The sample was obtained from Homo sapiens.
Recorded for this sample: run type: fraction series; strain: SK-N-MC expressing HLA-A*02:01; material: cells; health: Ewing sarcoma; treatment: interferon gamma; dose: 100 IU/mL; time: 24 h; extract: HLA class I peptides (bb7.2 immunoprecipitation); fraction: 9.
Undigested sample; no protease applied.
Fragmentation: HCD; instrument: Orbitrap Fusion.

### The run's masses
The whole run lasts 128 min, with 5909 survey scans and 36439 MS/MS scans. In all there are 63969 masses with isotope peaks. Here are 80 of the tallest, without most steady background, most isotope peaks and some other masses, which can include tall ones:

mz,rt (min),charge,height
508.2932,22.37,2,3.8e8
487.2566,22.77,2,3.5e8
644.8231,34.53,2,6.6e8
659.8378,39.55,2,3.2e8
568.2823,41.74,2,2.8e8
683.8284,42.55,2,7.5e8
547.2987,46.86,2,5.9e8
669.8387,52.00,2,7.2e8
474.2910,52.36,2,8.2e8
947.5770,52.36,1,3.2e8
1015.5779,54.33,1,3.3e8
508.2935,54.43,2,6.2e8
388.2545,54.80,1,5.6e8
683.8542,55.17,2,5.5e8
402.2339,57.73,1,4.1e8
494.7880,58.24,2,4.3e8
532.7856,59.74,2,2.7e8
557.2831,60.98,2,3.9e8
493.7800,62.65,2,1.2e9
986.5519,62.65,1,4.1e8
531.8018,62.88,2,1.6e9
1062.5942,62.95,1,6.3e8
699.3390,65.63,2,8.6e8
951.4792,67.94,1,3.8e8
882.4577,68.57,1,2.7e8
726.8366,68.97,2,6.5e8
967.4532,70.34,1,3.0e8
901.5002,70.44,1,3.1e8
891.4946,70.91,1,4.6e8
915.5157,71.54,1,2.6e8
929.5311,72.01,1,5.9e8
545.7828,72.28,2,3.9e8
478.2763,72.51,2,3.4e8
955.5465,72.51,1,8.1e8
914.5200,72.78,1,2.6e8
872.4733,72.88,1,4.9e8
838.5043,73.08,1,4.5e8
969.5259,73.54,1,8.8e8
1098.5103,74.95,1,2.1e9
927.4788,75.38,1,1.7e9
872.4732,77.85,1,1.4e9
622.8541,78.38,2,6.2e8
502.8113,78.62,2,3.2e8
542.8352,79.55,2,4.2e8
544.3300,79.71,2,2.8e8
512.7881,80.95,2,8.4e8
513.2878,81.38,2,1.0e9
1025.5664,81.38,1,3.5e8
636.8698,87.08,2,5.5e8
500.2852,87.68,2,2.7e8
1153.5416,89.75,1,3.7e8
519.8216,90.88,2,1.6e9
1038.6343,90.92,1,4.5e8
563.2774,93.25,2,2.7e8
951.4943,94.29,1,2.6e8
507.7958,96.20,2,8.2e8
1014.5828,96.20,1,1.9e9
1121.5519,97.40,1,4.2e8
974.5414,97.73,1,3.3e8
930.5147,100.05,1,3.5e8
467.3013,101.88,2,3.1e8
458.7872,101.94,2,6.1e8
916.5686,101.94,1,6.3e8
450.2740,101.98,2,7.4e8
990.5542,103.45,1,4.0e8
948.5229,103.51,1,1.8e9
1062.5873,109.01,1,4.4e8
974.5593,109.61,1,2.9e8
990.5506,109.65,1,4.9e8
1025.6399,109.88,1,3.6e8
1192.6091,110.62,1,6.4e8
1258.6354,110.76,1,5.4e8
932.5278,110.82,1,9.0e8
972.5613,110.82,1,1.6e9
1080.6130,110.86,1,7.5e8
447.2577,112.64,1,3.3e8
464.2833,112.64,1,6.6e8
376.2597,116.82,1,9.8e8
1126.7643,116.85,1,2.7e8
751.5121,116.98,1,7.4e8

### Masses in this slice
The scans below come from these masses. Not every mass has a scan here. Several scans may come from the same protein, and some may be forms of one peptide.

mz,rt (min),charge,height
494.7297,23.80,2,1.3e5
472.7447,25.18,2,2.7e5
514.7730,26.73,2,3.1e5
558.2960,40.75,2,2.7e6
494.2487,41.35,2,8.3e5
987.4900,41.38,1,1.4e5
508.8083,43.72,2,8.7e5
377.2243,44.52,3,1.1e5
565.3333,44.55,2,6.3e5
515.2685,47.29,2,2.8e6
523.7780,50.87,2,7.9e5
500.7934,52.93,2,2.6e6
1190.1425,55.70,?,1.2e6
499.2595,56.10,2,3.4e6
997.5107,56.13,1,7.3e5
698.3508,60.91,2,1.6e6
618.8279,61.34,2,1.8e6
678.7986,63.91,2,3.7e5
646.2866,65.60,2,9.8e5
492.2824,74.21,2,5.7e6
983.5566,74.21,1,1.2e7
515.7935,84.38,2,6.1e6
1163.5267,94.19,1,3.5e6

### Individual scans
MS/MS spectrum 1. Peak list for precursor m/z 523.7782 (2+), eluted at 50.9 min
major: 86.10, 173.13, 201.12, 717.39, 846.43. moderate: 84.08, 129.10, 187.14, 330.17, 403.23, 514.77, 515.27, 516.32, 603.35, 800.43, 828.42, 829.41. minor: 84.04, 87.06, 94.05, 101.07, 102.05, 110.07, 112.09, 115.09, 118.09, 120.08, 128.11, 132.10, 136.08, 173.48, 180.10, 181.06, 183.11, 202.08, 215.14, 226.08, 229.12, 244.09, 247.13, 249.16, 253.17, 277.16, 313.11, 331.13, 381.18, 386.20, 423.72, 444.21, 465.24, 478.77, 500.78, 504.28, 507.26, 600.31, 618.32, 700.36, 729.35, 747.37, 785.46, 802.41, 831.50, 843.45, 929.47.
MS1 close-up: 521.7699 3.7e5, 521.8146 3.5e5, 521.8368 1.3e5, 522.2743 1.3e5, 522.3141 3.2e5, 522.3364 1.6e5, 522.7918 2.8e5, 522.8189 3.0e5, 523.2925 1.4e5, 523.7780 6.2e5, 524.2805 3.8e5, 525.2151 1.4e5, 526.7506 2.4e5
Peptide matches: {"SLENSLREV": "99%"}
From: Keratin, type I cytoskeletal 18 (KRT18, P05783) (or a close relative)
Interpreted peaks: [(84.04, "E-H2O immonium"), (86.10, "L/I immonium"), (87.06, "N immonium"), (102.05, "E immonium"), (112.09, "R-NH3 immonium"), (118.09, "y1"), (173.13, "a2"), (183.11, "b2-H2O"), (201.12, "b2"), (202.08, "int. NS"), (226.08, "int. EN-H2O"), (229.12, "y2-H2O"), (244.09, "int. EN"), (247.13, "y2"), (313.11, "int. ENS-H2O"), (330.17, "b3"), (331.13, "int. ENS"), (386.20, "y3-NH3"), (403.23, "y3"), (423.72, "y7²⁺"), (444.21, "b4"), (465.24, "b8²⁺"), (514.77, "precursor-H2O²⁺"), (515.27, "precursor-NH3²⁺"), (516.32, "y4"), (603.35, "y5"), (700.36, "y6-NH3"), (717.39, "y6"), (800.43, "b7"), (828.42, "y7-H2O"), (829.41, "y7-NH3"), (846.43, "y7"), (929.47, "b8")]

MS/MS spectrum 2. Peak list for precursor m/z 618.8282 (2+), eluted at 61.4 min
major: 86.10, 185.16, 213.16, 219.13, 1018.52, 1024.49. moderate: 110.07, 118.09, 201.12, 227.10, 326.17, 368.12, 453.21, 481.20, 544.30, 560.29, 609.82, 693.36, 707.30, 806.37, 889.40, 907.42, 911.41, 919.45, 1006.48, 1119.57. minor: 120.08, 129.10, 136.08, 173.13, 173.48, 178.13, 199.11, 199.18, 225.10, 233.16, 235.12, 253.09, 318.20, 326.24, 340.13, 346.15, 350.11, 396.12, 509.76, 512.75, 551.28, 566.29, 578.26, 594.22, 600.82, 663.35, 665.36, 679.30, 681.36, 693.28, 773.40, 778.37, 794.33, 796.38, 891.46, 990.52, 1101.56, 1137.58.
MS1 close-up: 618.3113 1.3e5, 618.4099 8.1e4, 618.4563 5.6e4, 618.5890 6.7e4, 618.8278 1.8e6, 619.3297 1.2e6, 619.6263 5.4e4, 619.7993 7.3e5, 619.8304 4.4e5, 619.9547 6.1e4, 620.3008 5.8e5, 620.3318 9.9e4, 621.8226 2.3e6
Peptide matches: {"VIIDDHPEVTV": "99%"}
From: Protein PRRC2C (PRRC2C, Q9Y520)
Interpreted peaks: [(86.10, "L/I immonium"), (110.07, "H immonium"), (118.09, "y1"), (185.16, "a2"), (199.11, "int. PE-CO"), (201.12, "y2-H2O"), (213.16, "b2"), (219.13, "y2"), (225.10, "int. DH-CO"), (227.10, "int. PE"), (235.12, "int. HP"), (253.09, "int. DH"), (318.20, "y3"), (326.17, "int. PEV"), (326.24, "b3"), (368.12, "int. DDH"), (481.20, "int. IDDH"), (509.76, "b9²⁺"), (512.75, "y9²⁺"), (544.30, "y5"), (551.28, "b10-H2O²⁺"), (560.29, "b10²⁺"), (609.82, "precursor-H2O²⁺"), (663.35, "y6-H2O"), (665.36, "a6"), (681.36, "y6"), (693.36, "b6"), (778.37, "y7-H2O"), (796.38, "y7"), (891.46, "a8"), (911.41, "y8"), (919.45, "b8"), (990.52, "a9"), (1006.48, "y9-H2O"), (1018.52, "b9"), (1024.49, "y9"), (1101.56, "b10-H2O"), (1119.57, "b10"), (1137.58, "y10")]

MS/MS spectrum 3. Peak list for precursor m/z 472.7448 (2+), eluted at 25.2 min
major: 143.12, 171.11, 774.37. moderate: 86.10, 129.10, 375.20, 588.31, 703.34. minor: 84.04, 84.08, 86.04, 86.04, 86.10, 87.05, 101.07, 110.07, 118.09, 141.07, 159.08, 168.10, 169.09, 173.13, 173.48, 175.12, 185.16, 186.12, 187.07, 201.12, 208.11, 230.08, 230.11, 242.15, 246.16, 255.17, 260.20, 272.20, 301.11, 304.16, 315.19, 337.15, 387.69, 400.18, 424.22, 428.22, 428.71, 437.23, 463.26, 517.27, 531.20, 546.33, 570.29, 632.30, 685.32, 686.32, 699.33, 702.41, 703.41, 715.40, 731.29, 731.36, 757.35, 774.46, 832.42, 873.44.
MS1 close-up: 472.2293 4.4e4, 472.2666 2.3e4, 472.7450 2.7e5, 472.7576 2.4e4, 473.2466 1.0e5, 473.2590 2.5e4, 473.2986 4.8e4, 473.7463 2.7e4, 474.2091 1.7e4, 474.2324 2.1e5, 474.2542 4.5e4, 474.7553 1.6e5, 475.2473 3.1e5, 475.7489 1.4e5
Peptide matches: {"AVADNVERA": "99%"}
From: Bifunctional arginine demethylase and lysyl-hydroxylase JMJD6 (JMJD6, Q6NYC1)
Interpreted peaks: [(84.04, "E-H2O immonium"), (87.05, "N immonium"), (143.12, "a2"), (159.08, "int. AD-CO"), (171.11, "b2"), (187.07, "int. AD"), (230.08, "int. DN"), (242.15, "b3"), (246.16, "y2"), (301.11, "int. ADN"), (375.20, "y3"), (387.69, "y7²⁺"), (400.18, "int. VADN"), (428.22, "b8²⁺"), (428.71, "y8-NH3²⁺"), (437.23, "y8²⁺"), (570.29, "b6"), (588.31, "y5"), (685.32, "y6-H2O"), (686.32, "y6-NH3"), (699.33, "b7"), (703.34, "y6"), (757.35, "y7-NH3"), (774.37, "y7"), (873.44, "y8")]

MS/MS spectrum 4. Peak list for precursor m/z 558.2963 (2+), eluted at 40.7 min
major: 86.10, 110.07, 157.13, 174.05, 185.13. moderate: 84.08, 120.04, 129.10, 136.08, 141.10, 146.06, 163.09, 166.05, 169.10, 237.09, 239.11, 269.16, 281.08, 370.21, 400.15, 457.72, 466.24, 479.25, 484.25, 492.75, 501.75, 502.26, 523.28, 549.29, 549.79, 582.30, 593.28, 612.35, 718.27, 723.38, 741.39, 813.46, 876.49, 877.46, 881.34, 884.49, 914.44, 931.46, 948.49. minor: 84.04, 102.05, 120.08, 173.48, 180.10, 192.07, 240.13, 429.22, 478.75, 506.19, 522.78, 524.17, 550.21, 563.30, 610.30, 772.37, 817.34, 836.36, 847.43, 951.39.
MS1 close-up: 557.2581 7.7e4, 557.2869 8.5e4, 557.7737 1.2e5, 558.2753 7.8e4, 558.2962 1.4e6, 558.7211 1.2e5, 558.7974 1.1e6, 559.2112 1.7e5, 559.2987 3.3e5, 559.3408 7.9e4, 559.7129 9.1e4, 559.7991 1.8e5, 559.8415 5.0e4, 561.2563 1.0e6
Peptide matches: not identified

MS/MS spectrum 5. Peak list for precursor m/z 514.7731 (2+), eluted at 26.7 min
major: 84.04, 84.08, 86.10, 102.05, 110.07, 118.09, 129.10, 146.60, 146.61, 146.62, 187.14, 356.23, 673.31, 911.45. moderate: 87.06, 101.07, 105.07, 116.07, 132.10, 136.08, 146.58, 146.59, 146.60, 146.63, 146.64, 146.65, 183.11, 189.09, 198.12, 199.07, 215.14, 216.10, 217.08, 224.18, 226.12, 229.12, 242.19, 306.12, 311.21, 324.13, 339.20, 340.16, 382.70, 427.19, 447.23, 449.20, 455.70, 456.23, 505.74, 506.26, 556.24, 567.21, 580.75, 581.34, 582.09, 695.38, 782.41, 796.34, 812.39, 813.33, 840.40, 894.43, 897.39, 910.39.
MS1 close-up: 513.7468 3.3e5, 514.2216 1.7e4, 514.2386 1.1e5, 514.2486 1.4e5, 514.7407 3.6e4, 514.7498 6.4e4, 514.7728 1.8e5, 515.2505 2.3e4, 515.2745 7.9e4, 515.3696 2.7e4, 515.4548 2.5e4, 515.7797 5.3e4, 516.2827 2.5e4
Peptide matches: {"KLNPQNSEV": "99%"}
From: Mitochondrial intermediate peptidase (MIPEP, Q99797)
Interpreted peaks: [(84.04, "E-H2O immonium"), (84.08, "K-NH3 immonium"), (86.10, "L/I immonium"), (87.06, "N immonium"), (101.07, "Q immonium"), (102.05, "E immonium"), (118.09, "y1"), (224.18, "b2-H2O"), (229.12, "y2-H2O"), (242.19, "b2"), (339.20, "b3-NH3"), (340.16, "int. NPQ"), (356.23, "b3"), (382.70, "b7-H2O²⁺"), (427.19, "int. PQNS"), (447.23, "b8-H2O²⁺"), (456.23, "b8²⁺"), (506.26, "precursor-NH3²⁺"), (556.24, "int. PQNSE"), (581.34, "b5"), (673.31, "y6"), (695.38, "b6"), (782.41, "b7"), (894.43, "b8-NH3"), (911.45, "b8")]

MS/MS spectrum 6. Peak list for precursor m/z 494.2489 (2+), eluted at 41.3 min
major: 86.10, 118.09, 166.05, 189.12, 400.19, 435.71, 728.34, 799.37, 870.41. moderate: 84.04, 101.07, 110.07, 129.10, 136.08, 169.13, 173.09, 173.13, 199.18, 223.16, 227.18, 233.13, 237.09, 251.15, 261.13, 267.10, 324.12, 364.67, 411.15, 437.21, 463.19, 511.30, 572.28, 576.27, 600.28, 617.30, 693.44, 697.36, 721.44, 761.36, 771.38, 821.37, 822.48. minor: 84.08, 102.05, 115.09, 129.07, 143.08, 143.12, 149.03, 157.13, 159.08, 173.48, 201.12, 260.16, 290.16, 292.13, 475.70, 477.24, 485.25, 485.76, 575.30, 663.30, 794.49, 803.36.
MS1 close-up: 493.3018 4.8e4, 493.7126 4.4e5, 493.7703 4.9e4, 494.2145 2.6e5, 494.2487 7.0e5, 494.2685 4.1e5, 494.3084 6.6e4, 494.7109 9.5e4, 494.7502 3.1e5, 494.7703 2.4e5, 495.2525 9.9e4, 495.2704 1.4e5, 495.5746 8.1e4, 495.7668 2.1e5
Peptide matches: {"HLGEYQAAV": "99%"}
From: Clathrin heavy chain 1 (CLTC, Q00610) (or a close relative)
Interpreted peaks: [(84.04, "E-H2O immonium"), (86.10, "L/I immonium"), (101.07, "Q immonium"), (102.05, "E immonium"), (110.07, "H immonium"), (115.09, "int. AA-CO"), (118.09, "y1"), (136.08, "Y immonium"), (143.08, "int. AA"), (189.12, "y2"), (223.16, "a2"), (251.15, "b2"), (260.16, "y3"), (290.16, "b3-H2O"), (292.13, "int. YQ"), (364.67, "b6²⁺"), (400.19, "b7²⁺"), (435.71, "b8²⁺"), (437.21, "b4"), (572.28, "a5"), (600.28, "b5"), (663.30, "y6-NH3"), (728.34, "b6"), (771.38, "a7"), (799.37, "b7"), (870.41, "b8")]

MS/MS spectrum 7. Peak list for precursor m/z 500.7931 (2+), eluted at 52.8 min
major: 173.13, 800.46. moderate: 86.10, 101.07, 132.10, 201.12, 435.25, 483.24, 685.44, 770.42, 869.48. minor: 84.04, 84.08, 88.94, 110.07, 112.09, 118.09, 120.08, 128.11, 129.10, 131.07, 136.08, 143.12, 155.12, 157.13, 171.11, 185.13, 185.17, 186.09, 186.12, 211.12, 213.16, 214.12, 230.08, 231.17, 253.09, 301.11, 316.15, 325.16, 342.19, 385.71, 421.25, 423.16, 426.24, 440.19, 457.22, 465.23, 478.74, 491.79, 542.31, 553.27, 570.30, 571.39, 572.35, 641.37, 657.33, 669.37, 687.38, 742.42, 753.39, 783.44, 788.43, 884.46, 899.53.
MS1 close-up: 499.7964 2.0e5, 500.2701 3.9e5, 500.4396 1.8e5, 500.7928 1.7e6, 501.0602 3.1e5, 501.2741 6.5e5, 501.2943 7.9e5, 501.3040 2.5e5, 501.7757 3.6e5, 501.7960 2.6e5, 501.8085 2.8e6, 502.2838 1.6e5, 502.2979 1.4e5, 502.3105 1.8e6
Peptide matches: {"TVDNARIVL": "99%"}
From: Keratin, type I cytoskeletal 18 (KRT18, P05783) (or a close relative)
Interpreted peaks: [(86.10, "L/I immonium"), (112.09, "R-NH3 immonium"), (132.10, "y1"), (173.13, "a2"), (186.09, "int. NA"), (201.12, "b2"), (213.16, "y2-H2O"), (230.08, "int. DN"), (231.17, "y2"), (301.11, "int. DNA"), (316.15, "b3"), (342.19, "int. NAR"), (385.71, "b7²⁺"), (426.24, "b8-H2O²⁺"), (435.25, "b8²⁺"), (457.22, "int. DNAR"), (491.79, "precursor-H2O²⁺"), (571.39, "y5"), (657.33, "b6"), (685.44, "y6"), (742.42, "a7"), (753.39, "b7-NH3"), (770.42, "b7"), (783.44, "y7-NH3"), (800.46, "y7"), (869.48, "b8"), (899.53, "y8")]

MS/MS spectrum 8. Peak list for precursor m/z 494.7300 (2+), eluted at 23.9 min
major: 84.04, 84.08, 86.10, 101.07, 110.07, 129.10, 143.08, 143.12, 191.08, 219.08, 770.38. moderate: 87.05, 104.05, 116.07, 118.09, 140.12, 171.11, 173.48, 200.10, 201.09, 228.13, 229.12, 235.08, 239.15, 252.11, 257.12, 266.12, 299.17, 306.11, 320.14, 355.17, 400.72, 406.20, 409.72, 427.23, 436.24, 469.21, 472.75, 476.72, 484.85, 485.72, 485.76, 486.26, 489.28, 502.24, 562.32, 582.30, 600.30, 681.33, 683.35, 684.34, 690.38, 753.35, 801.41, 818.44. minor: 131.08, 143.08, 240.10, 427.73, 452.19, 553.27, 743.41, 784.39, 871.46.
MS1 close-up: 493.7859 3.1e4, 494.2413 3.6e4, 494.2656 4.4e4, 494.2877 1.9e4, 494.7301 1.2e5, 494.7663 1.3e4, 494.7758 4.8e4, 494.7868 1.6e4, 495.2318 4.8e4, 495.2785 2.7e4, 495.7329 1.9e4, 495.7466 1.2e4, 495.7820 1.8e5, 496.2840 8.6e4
Peptide matches: {"SMSTINHQA": "99%"}
From: Guanylate-binding protein 6 (GBP6, Q6ZN66)
Interpreted peaks: [(84.04, "Q-NH3 immonium"), (86.10, "L/I immonium"), (87.05, "N immonium"), (101.07, "Q immonium"), (104.05, "M immonium"), (110.07, "H immonium"), (191.08, "a2"), (200.10, "y2-H2O"), (201.09, "y2-NH3"), (219.08, "b2"), (306.11, "b3"), (355.17, "y3"), (452.19, "y4-NH3"), (469.21, "y4"), (485.72, "precursor-H2O²⁺"), (502.24, "b5-H2O"), (582.30, "y5"), (683.35, "y6"), (753.35, "y7-NH3"), (770.38, "y7")]

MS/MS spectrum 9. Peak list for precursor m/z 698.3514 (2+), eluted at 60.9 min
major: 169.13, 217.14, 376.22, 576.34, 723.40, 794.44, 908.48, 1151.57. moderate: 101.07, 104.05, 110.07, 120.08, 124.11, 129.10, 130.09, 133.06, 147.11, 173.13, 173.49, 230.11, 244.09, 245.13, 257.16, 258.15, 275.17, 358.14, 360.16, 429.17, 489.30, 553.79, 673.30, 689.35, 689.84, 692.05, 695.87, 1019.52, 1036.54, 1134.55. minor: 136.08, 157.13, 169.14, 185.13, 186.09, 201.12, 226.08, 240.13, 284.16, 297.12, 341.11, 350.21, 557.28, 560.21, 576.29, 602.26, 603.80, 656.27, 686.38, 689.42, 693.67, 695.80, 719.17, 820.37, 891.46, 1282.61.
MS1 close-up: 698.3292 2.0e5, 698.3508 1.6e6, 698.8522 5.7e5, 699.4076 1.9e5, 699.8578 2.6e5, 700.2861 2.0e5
Peptide matches: {"LMDQNAFSLTQK": "99%"}
From: General transcription factor IIH subunit 5 (GTF2H5, Q6ZYL4)
Interpreted peaks: [(101.07, "Q immonium"), (104.05, "M immonium"), (120.08, "F immonium"), (129.10, "y1-H2O"), (130.09, "y1-NH3"), (147.11, "y1"), (173.13, "int. SL-CO"), (186.09, "int. NA"), (201.12, "int. SL"), (217.14, "a2"), (230.11, "int. TQ"), (244.09, "int. DQ"), (245.13, "b2"), (257.16, "y2-H2O"), (258.15, "y2-NH3"), (275.17, "y2"), (358.14, "int. DQN"), (360.16, "b3"), (376.22, "y3"), (429.17, "int. DQNA"), (489.30, "y4"), (576.29, "y10²⁺"), (576.34, "y5"), (602.26, "b5"), (656.27, "b6-NH3"), (673.30, "b6"), (689.35, "precursor-H2O²⁺"), (689.84, "precursor-NH3²⁺"), (723.40, "y6"), (794.44, "y7"), (820.37, "b7"), (891.46, "y8-NH3"), (908.48, "y8"), (1019.52, "y9-NH3"), (1036.54, "y9"), (1134.55, "y10-NH3"), (1151.57, "y10"), (1282.61, "y11")]

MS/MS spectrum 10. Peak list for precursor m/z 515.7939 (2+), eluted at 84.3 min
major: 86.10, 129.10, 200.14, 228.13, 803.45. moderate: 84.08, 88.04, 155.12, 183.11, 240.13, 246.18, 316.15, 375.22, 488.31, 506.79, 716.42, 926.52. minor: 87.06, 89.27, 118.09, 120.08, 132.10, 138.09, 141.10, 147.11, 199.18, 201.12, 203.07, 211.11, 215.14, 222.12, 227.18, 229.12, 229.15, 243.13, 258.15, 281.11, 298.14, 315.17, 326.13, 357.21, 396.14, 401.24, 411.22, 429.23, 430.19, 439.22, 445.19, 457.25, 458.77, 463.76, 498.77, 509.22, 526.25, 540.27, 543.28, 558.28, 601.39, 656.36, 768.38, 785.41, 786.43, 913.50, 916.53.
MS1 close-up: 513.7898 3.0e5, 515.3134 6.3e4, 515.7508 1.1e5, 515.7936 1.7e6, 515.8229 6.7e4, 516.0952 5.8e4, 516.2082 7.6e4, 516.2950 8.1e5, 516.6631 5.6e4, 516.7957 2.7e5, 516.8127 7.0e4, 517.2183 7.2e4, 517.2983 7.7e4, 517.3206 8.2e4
Peptide matches: {"NLSDLLEKV": "99%"}
From: Protein O-glucosyltransferase 3 (POGLUT3, Q7Z4H8)
Interpreted peaks: [(84.08, "K-NH3 immonium"), (86.10, "L/I immonium"), (87.06, "a1"), (88.04, "D immonium"), (118.09, "y1"), (183.11, "int. LS-H2O"), (199.18, "int. LL-CO"), (200.14, "a2"), (201.12, "int. LS"), (203.07, "int. SD"), (211.11, "b2-NH3"), (215.14, "int. LE-CO"), (227.18, "int. LL"), (228.13, "b2"), (229.12, "int. DL"), (229.15, "y2-NH3"), (240.13, "int. EK-H2O"), (243.13, "int. LE"), (246.18, "y2"), (258.15, "int. EK"), (298.14, "b3-NH3"), (315.17, "b3"), (316.15, "int. LSD"), (357.21, "y3-H2O"), (375.22, "y3"), (429.23, "int. LSDL"), (430.19, "b4"), (457.25, "b8²⁺"), (458.77, "y8²⁺"), (488.31, "y4"), (506.79, "precursor-H2O²⁺"), (526.25, "b5-NH3"), (543.28, "b5"), (601.39, "y5"), (656.36, "b6"), (716.42, "y6"), (768.38, "b7-NH3"), (785.41, "b7"), (786.43, "y7-NH3"), (803.45, "y7"), (913.50, "b8"), (916.53, "y8")]

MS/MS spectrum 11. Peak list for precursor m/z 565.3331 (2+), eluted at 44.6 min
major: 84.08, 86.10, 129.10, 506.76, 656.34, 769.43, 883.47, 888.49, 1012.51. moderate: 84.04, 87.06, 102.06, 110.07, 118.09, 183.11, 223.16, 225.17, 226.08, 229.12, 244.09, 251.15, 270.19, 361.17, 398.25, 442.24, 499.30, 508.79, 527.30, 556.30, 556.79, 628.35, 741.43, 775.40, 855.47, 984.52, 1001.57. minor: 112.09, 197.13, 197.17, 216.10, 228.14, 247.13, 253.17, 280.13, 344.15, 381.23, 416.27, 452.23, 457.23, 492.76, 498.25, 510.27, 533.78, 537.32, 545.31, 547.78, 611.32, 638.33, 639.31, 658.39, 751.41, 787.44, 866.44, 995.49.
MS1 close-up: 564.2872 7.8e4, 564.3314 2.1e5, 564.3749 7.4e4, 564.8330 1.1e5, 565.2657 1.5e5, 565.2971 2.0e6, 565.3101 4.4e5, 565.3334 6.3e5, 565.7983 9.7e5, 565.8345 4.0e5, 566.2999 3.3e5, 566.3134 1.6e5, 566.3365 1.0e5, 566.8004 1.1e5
Peptide matches: {"KLTELEQRI": "99%"}
From: Ankyrin repeat domain-containing protein 17 (ANKRD17, O75179)
Interpreted peaks: [(84.04, "E-H2O immonium"), (84.08, "K-NH3 immonium"), (86.10, "L/I immonium"), (102.06, "E immonium"), (112.09, "R-NH3 immonium"), (416.27, "y3"), (527.30, "y4-H2O"), (545.31, "y4"), (658.39, "y5"), (769.43, "y6-H2O"), (787.44, "y6"), (888.49, "y7"), (1001.57, "y8")]
Likely interfering peptide: RLQEEINEV [z=2] - y1 118.09, y2 247.13, b2 270.19, y3 361.17, b3 398.25, b5 656.34, b7 883.47, b8 1012.51

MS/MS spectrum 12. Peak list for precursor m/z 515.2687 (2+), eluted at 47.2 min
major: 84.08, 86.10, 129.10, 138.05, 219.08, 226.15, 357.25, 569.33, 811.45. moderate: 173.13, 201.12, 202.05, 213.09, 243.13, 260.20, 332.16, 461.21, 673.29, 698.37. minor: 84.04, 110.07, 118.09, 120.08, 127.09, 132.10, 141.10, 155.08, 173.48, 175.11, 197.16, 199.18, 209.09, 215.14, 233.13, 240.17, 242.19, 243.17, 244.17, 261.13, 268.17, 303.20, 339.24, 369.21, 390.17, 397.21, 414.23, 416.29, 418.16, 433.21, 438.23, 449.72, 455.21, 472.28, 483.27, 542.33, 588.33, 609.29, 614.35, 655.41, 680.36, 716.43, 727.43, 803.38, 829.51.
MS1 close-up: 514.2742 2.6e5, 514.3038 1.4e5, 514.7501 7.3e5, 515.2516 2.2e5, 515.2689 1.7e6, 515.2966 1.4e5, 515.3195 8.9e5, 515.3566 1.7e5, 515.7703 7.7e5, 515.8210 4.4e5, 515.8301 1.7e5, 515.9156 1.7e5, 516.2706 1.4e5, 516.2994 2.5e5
Peptide matches: {"SMLEPDKLP": "55%", "SMLEDPKLP": "15%"}
Two adjacent residues could be the other way round.
Interpreted peaks for the leading candidate: [(84.04, "E-H2O immonium"), (84.08, "K-NH3 immonium"), (86.10, "L/I immonium"), (219.08, "b2"), (332.16, "b3"), (339.24, "y3-H2O"), (357.25, "y3"), (433.21, "a4"), (455.21, "int. LEPD"), (461.21, "b4"), (472.28, "y4"), (569.33, "y5"), (673.29, "b6"), (680.36, "y6-H2O"), (698.37, "y6"), (811.45, "y7")]

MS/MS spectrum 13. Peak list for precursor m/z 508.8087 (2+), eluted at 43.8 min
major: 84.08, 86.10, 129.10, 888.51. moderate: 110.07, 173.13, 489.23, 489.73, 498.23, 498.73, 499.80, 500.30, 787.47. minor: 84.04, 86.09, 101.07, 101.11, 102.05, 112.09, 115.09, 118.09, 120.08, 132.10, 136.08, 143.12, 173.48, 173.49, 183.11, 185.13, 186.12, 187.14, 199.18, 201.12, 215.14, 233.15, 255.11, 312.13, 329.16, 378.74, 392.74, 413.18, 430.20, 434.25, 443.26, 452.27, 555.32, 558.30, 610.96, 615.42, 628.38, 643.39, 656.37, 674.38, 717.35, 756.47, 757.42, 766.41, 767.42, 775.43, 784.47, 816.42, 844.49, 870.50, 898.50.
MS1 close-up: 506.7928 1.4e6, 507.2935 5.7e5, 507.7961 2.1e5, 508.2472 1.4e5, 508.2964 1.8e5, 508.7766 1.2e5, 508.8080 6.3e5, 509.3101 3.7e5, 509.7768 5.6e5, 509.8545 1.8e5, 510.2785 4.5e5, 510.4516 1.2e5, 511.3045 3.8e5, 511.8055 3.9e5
Peptide matches: {"KTGDRIITI": "99%"}
From: Ankyrin repeat domain-containing protein 17 (ANKRD17, O75179)
Interpreted peaks: [(84.08, "K-NH3 immonium"), (86.10, "L/I immonium"), (101.11, "a1"), (112.09, "R-NH3 immonium"), (132.10, "y1"), (215.14, "y2-H2O"), (233.15, "y2"), (329.16, "int. GDR"), (392.74, "b7²⁺"), (430.20, "int. TGDR"), (434.25, "b8-H2O²⁺"), (443.26, "b8²⁺"), (499.80, "precursor-H2O²⁺"), (500.30, "precursor-NH3²⁺"), (558.30, "b5"), (615.42, "y5"), (756.47, "a7"), (784.47, "b7"), (787.47, "y7"), (870.50, "y8-H2O"), (888.51, "y8")]

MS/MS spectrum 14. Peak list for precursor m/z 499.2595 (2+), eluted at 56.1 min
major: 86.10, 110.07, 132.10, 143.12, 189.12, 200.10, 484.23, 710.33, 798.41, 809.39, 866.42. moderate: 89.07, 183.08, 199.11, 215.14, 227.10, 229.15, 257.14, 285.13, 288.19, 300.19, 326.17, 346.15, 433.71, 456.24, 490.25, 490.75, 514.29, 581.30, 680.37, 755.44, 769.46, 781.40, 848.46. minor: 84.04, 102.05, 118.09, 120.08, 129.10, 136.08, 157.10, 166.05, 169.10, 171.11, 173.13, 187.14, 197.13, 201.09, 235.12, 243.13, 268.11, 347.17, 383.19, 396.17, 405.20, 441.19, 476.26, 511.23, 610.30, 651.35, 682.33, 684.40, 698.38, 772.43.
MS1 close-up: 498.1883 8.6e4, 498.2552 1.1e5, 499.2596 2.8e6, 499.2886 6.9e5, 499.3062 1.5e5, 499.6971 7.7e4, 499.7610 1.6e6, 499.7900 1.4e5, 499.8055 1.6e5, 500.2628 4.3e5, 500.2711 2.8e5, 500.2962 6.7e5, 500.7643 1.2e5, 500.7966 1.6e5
Peptide matches: {"AQFHPEVGL": "99%"}
From: GMP synthase [glutamine-hydrolyzing] (GMPS, P49915)
Interpreted peaks: [(84.04, "E-H2O immonium"), (86.10, "L/I immonium"), (102.05, "E immonium"), (110.07, "H immonium"), (120.08, "F immonium"), (129.10, "int. VG-CO"), (132.10, "y1"), (157.10, "int. VG"), (171.11, "y2-H2O"), (183.08, "b2-NH3"), (189.12, "y2"), (199.11, "int. PE-CO"), (200.10, "b2"), (227.10, "int. PE"), (235.12, "int. HP"), (257.14, "int. FH-CO"), (285.13, "int. FH"), (288.19, "y3"), (326.17, "int. PEV"), (347.17, "b3"), (383.19, "int. PEVG"), (405.20, "b7²⁺"), (433.71, "b8²⁺"), (456.24, "a4"), (484.23, "b4"), (490.25, "precursor-H2O²⁺"), (490.75, "precursor-NH3²⁺"), (511.23, "int. FHPE"), (514.29, "y5"), (651.35, "y6"), (682.33, "a6"), (710.33, "b6"), (781.40, "a7"), (798.41, "y7"), (809.39, "b7"), (866.42, "b8")]

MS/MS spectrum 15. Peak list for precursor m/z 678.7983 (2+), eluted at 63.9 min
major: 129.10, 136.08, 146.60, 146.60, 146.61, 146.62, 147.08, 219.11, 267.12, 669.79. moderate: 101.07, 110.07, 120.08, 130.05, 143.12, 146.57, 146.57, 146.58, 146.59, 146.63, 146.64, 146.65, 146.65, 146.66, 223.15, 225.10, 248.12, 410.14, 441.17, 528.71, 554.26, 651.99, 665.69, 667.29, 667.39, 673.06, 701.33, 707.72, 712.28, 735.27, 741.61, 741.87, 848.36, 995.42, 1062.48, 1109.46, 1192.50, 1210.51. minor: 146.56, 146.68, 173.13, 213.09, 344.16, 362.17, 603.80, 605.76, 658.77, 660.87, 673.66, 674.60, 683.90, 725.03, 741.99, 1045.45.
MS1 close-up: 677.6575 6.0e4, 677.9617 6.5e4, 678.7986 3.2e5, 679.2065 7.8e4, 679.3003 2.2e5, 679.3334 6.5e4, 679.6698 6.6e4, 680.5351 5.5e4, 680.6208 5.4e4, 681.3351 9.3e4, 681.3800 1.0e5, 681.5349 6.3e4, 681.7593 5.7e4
Peptide matches: {"YMDTSHLFNTQ": "99%"}
From: Protein PRRC2C (PRRC2C, Q9Y520)
Interpreted peaks: [(101.07, "Q immonium"), (110.07, "H immonium"), (120.08, "F immonium"), (130.05, "y1-NH3"), (136.08, "Y immonium"), (147.08, "y1"), (248.12, "y2"), (267.12, "a2"), (344.16, "y3-H2O"), (362.17, "y3"), (410.14, "b3"), (441.17, "int. DTSH"), (605.76, "b10²⁺"), (669.79, "precursor-H2O²⁺"), (735.27, "b6"), (848.36, "b7"), (995.42, "b8"), (1045.45, "y9-NH3"), (1062.48, "y9"), (1109.46, "b9"), (1192.50, "b10-H2O"), (1210.51, "b10")]

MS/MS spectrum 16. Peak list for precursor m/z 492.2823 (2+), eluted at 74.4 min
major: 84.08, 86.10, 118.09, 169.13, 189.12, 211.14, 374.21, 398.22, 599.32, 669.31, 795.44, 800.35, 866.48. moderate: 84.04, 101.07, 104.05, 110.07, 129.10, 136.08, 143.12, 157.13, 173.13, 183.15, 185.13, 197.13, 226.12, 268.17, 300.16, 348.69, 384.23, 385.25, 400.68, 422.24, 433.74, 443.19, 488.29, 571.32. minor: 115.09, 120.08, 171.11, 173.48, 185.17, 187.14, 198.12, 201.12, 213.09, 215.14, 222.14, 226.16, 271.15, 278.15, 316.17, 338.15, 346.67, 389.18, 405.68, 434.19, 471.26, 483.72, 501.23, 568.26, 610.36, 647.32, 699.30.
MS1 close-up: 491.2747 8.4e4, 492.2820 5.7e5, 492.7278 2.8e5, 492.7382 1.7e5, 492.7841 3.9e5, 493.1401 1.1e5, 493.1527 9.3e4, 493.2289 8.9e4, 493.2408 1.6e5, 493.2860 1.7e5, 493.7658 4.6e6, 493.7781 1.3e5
Peptide matches: {"PLYPQPVAV": "99%"}
From: Max-binding protein MNT (MNT, Q99583)
Interpreted peaks: [(84.04, "Q-NH3 immonium"), (86.10, "L/I immonium"), (101.07, "Q immonium"), (118.09, "y1"), (136.08, "Y immonium"), (169.13, "int. PV-CO"), (171.11, "y2-H2O"), (183.15, "a2"), (189.12, "y2"), (197.13, "int. PV"), (198.12, "int. PQ-CO"), (211.14, "b2"), (226.12, "int. PQ"), (268.17, "int. PVA"), (374.21, "b3"), (385.25, "y4"), (389.18, "int. YPQ"), (422.24, "int. PQPV"), (471.26, "b4"), (571.32, "a5"), (599.32, "b5"), (610.36, "y6"), (795.44, "b7"), (866.48, "b8")]

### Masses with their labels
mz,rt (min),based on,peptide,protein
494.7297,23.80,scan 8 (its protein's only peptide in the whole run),SMSTINHQA,GBP6 (rests on one peptide)
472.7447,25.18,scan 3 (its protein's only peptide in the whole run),AVADNVERA,JMJD6 (rests on one peptide)
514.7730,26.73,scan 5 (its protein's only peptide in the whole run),KLNPQNSEV,MIPEP (rests on one peptide)
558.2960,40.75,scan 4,no label,-
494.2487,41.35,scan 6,HLGEYQAAV,CLTC (or a close relative)
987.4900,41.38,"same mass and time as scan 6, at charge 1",HLGEYQAAV,CLTC (or a close relative)
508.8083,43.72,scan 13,KTGDRIITI,ANKRD17
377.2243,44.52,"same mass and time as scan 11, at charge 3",KLTELEQRI,ANKRD17
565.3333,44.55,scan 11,KLTELEQRI,ANKRD17
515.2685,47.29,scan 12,SMLEPDKLP (uncertain),-
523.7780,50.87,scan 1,SLENSLREV,KRT18 (or a close relative)
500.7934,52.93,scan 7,TVDNARIVL,KRT18 (or a close relative)
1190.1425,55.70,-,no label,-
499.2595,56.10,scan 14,AQFHPEVGL,GMPS
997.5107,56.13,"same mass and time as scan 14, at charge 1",AQFHPEVGL,GMPS
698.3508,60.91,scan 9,LMDQNAFSLTQK,GTF2H5
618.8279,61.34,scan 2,VIIDDHPEVTV,PRRC2C
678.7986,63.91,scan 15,YMDTSHLFNTQ,PRRC2C
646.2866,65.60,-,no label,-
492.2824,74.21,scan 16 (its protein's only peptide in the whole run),PLYPQPVAV,MNT (rests on one peptide)
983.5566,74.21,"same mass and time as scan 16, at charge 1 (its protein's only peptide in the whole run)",PLYPQPVAV,MNT (rests on one peptide)
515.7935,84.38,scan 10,NLSDLLEKV,POGLUT3
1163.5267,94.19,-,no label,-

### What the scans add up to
- Scans 1 and 7: 2 peptides of Keratin, type I cytoskeletal 18 (KRT18, P05783). These scans cover residues 144-152 and 319-327 of its 430 residues.
- Scans 2 and 15: 2 peptides of Protein PRRC2C (PRRC2C, Q9Y520). These scans cover residues 1658-1668 and 2391-2401 of its 2896 residues.
- Scans 11 and 13: 2 peptides of Ankyrin repeat domain-containing protein 17 (ANKRD17, O75179). These scans cover residues 814-822 and 1767-1775 of its 2603 residues.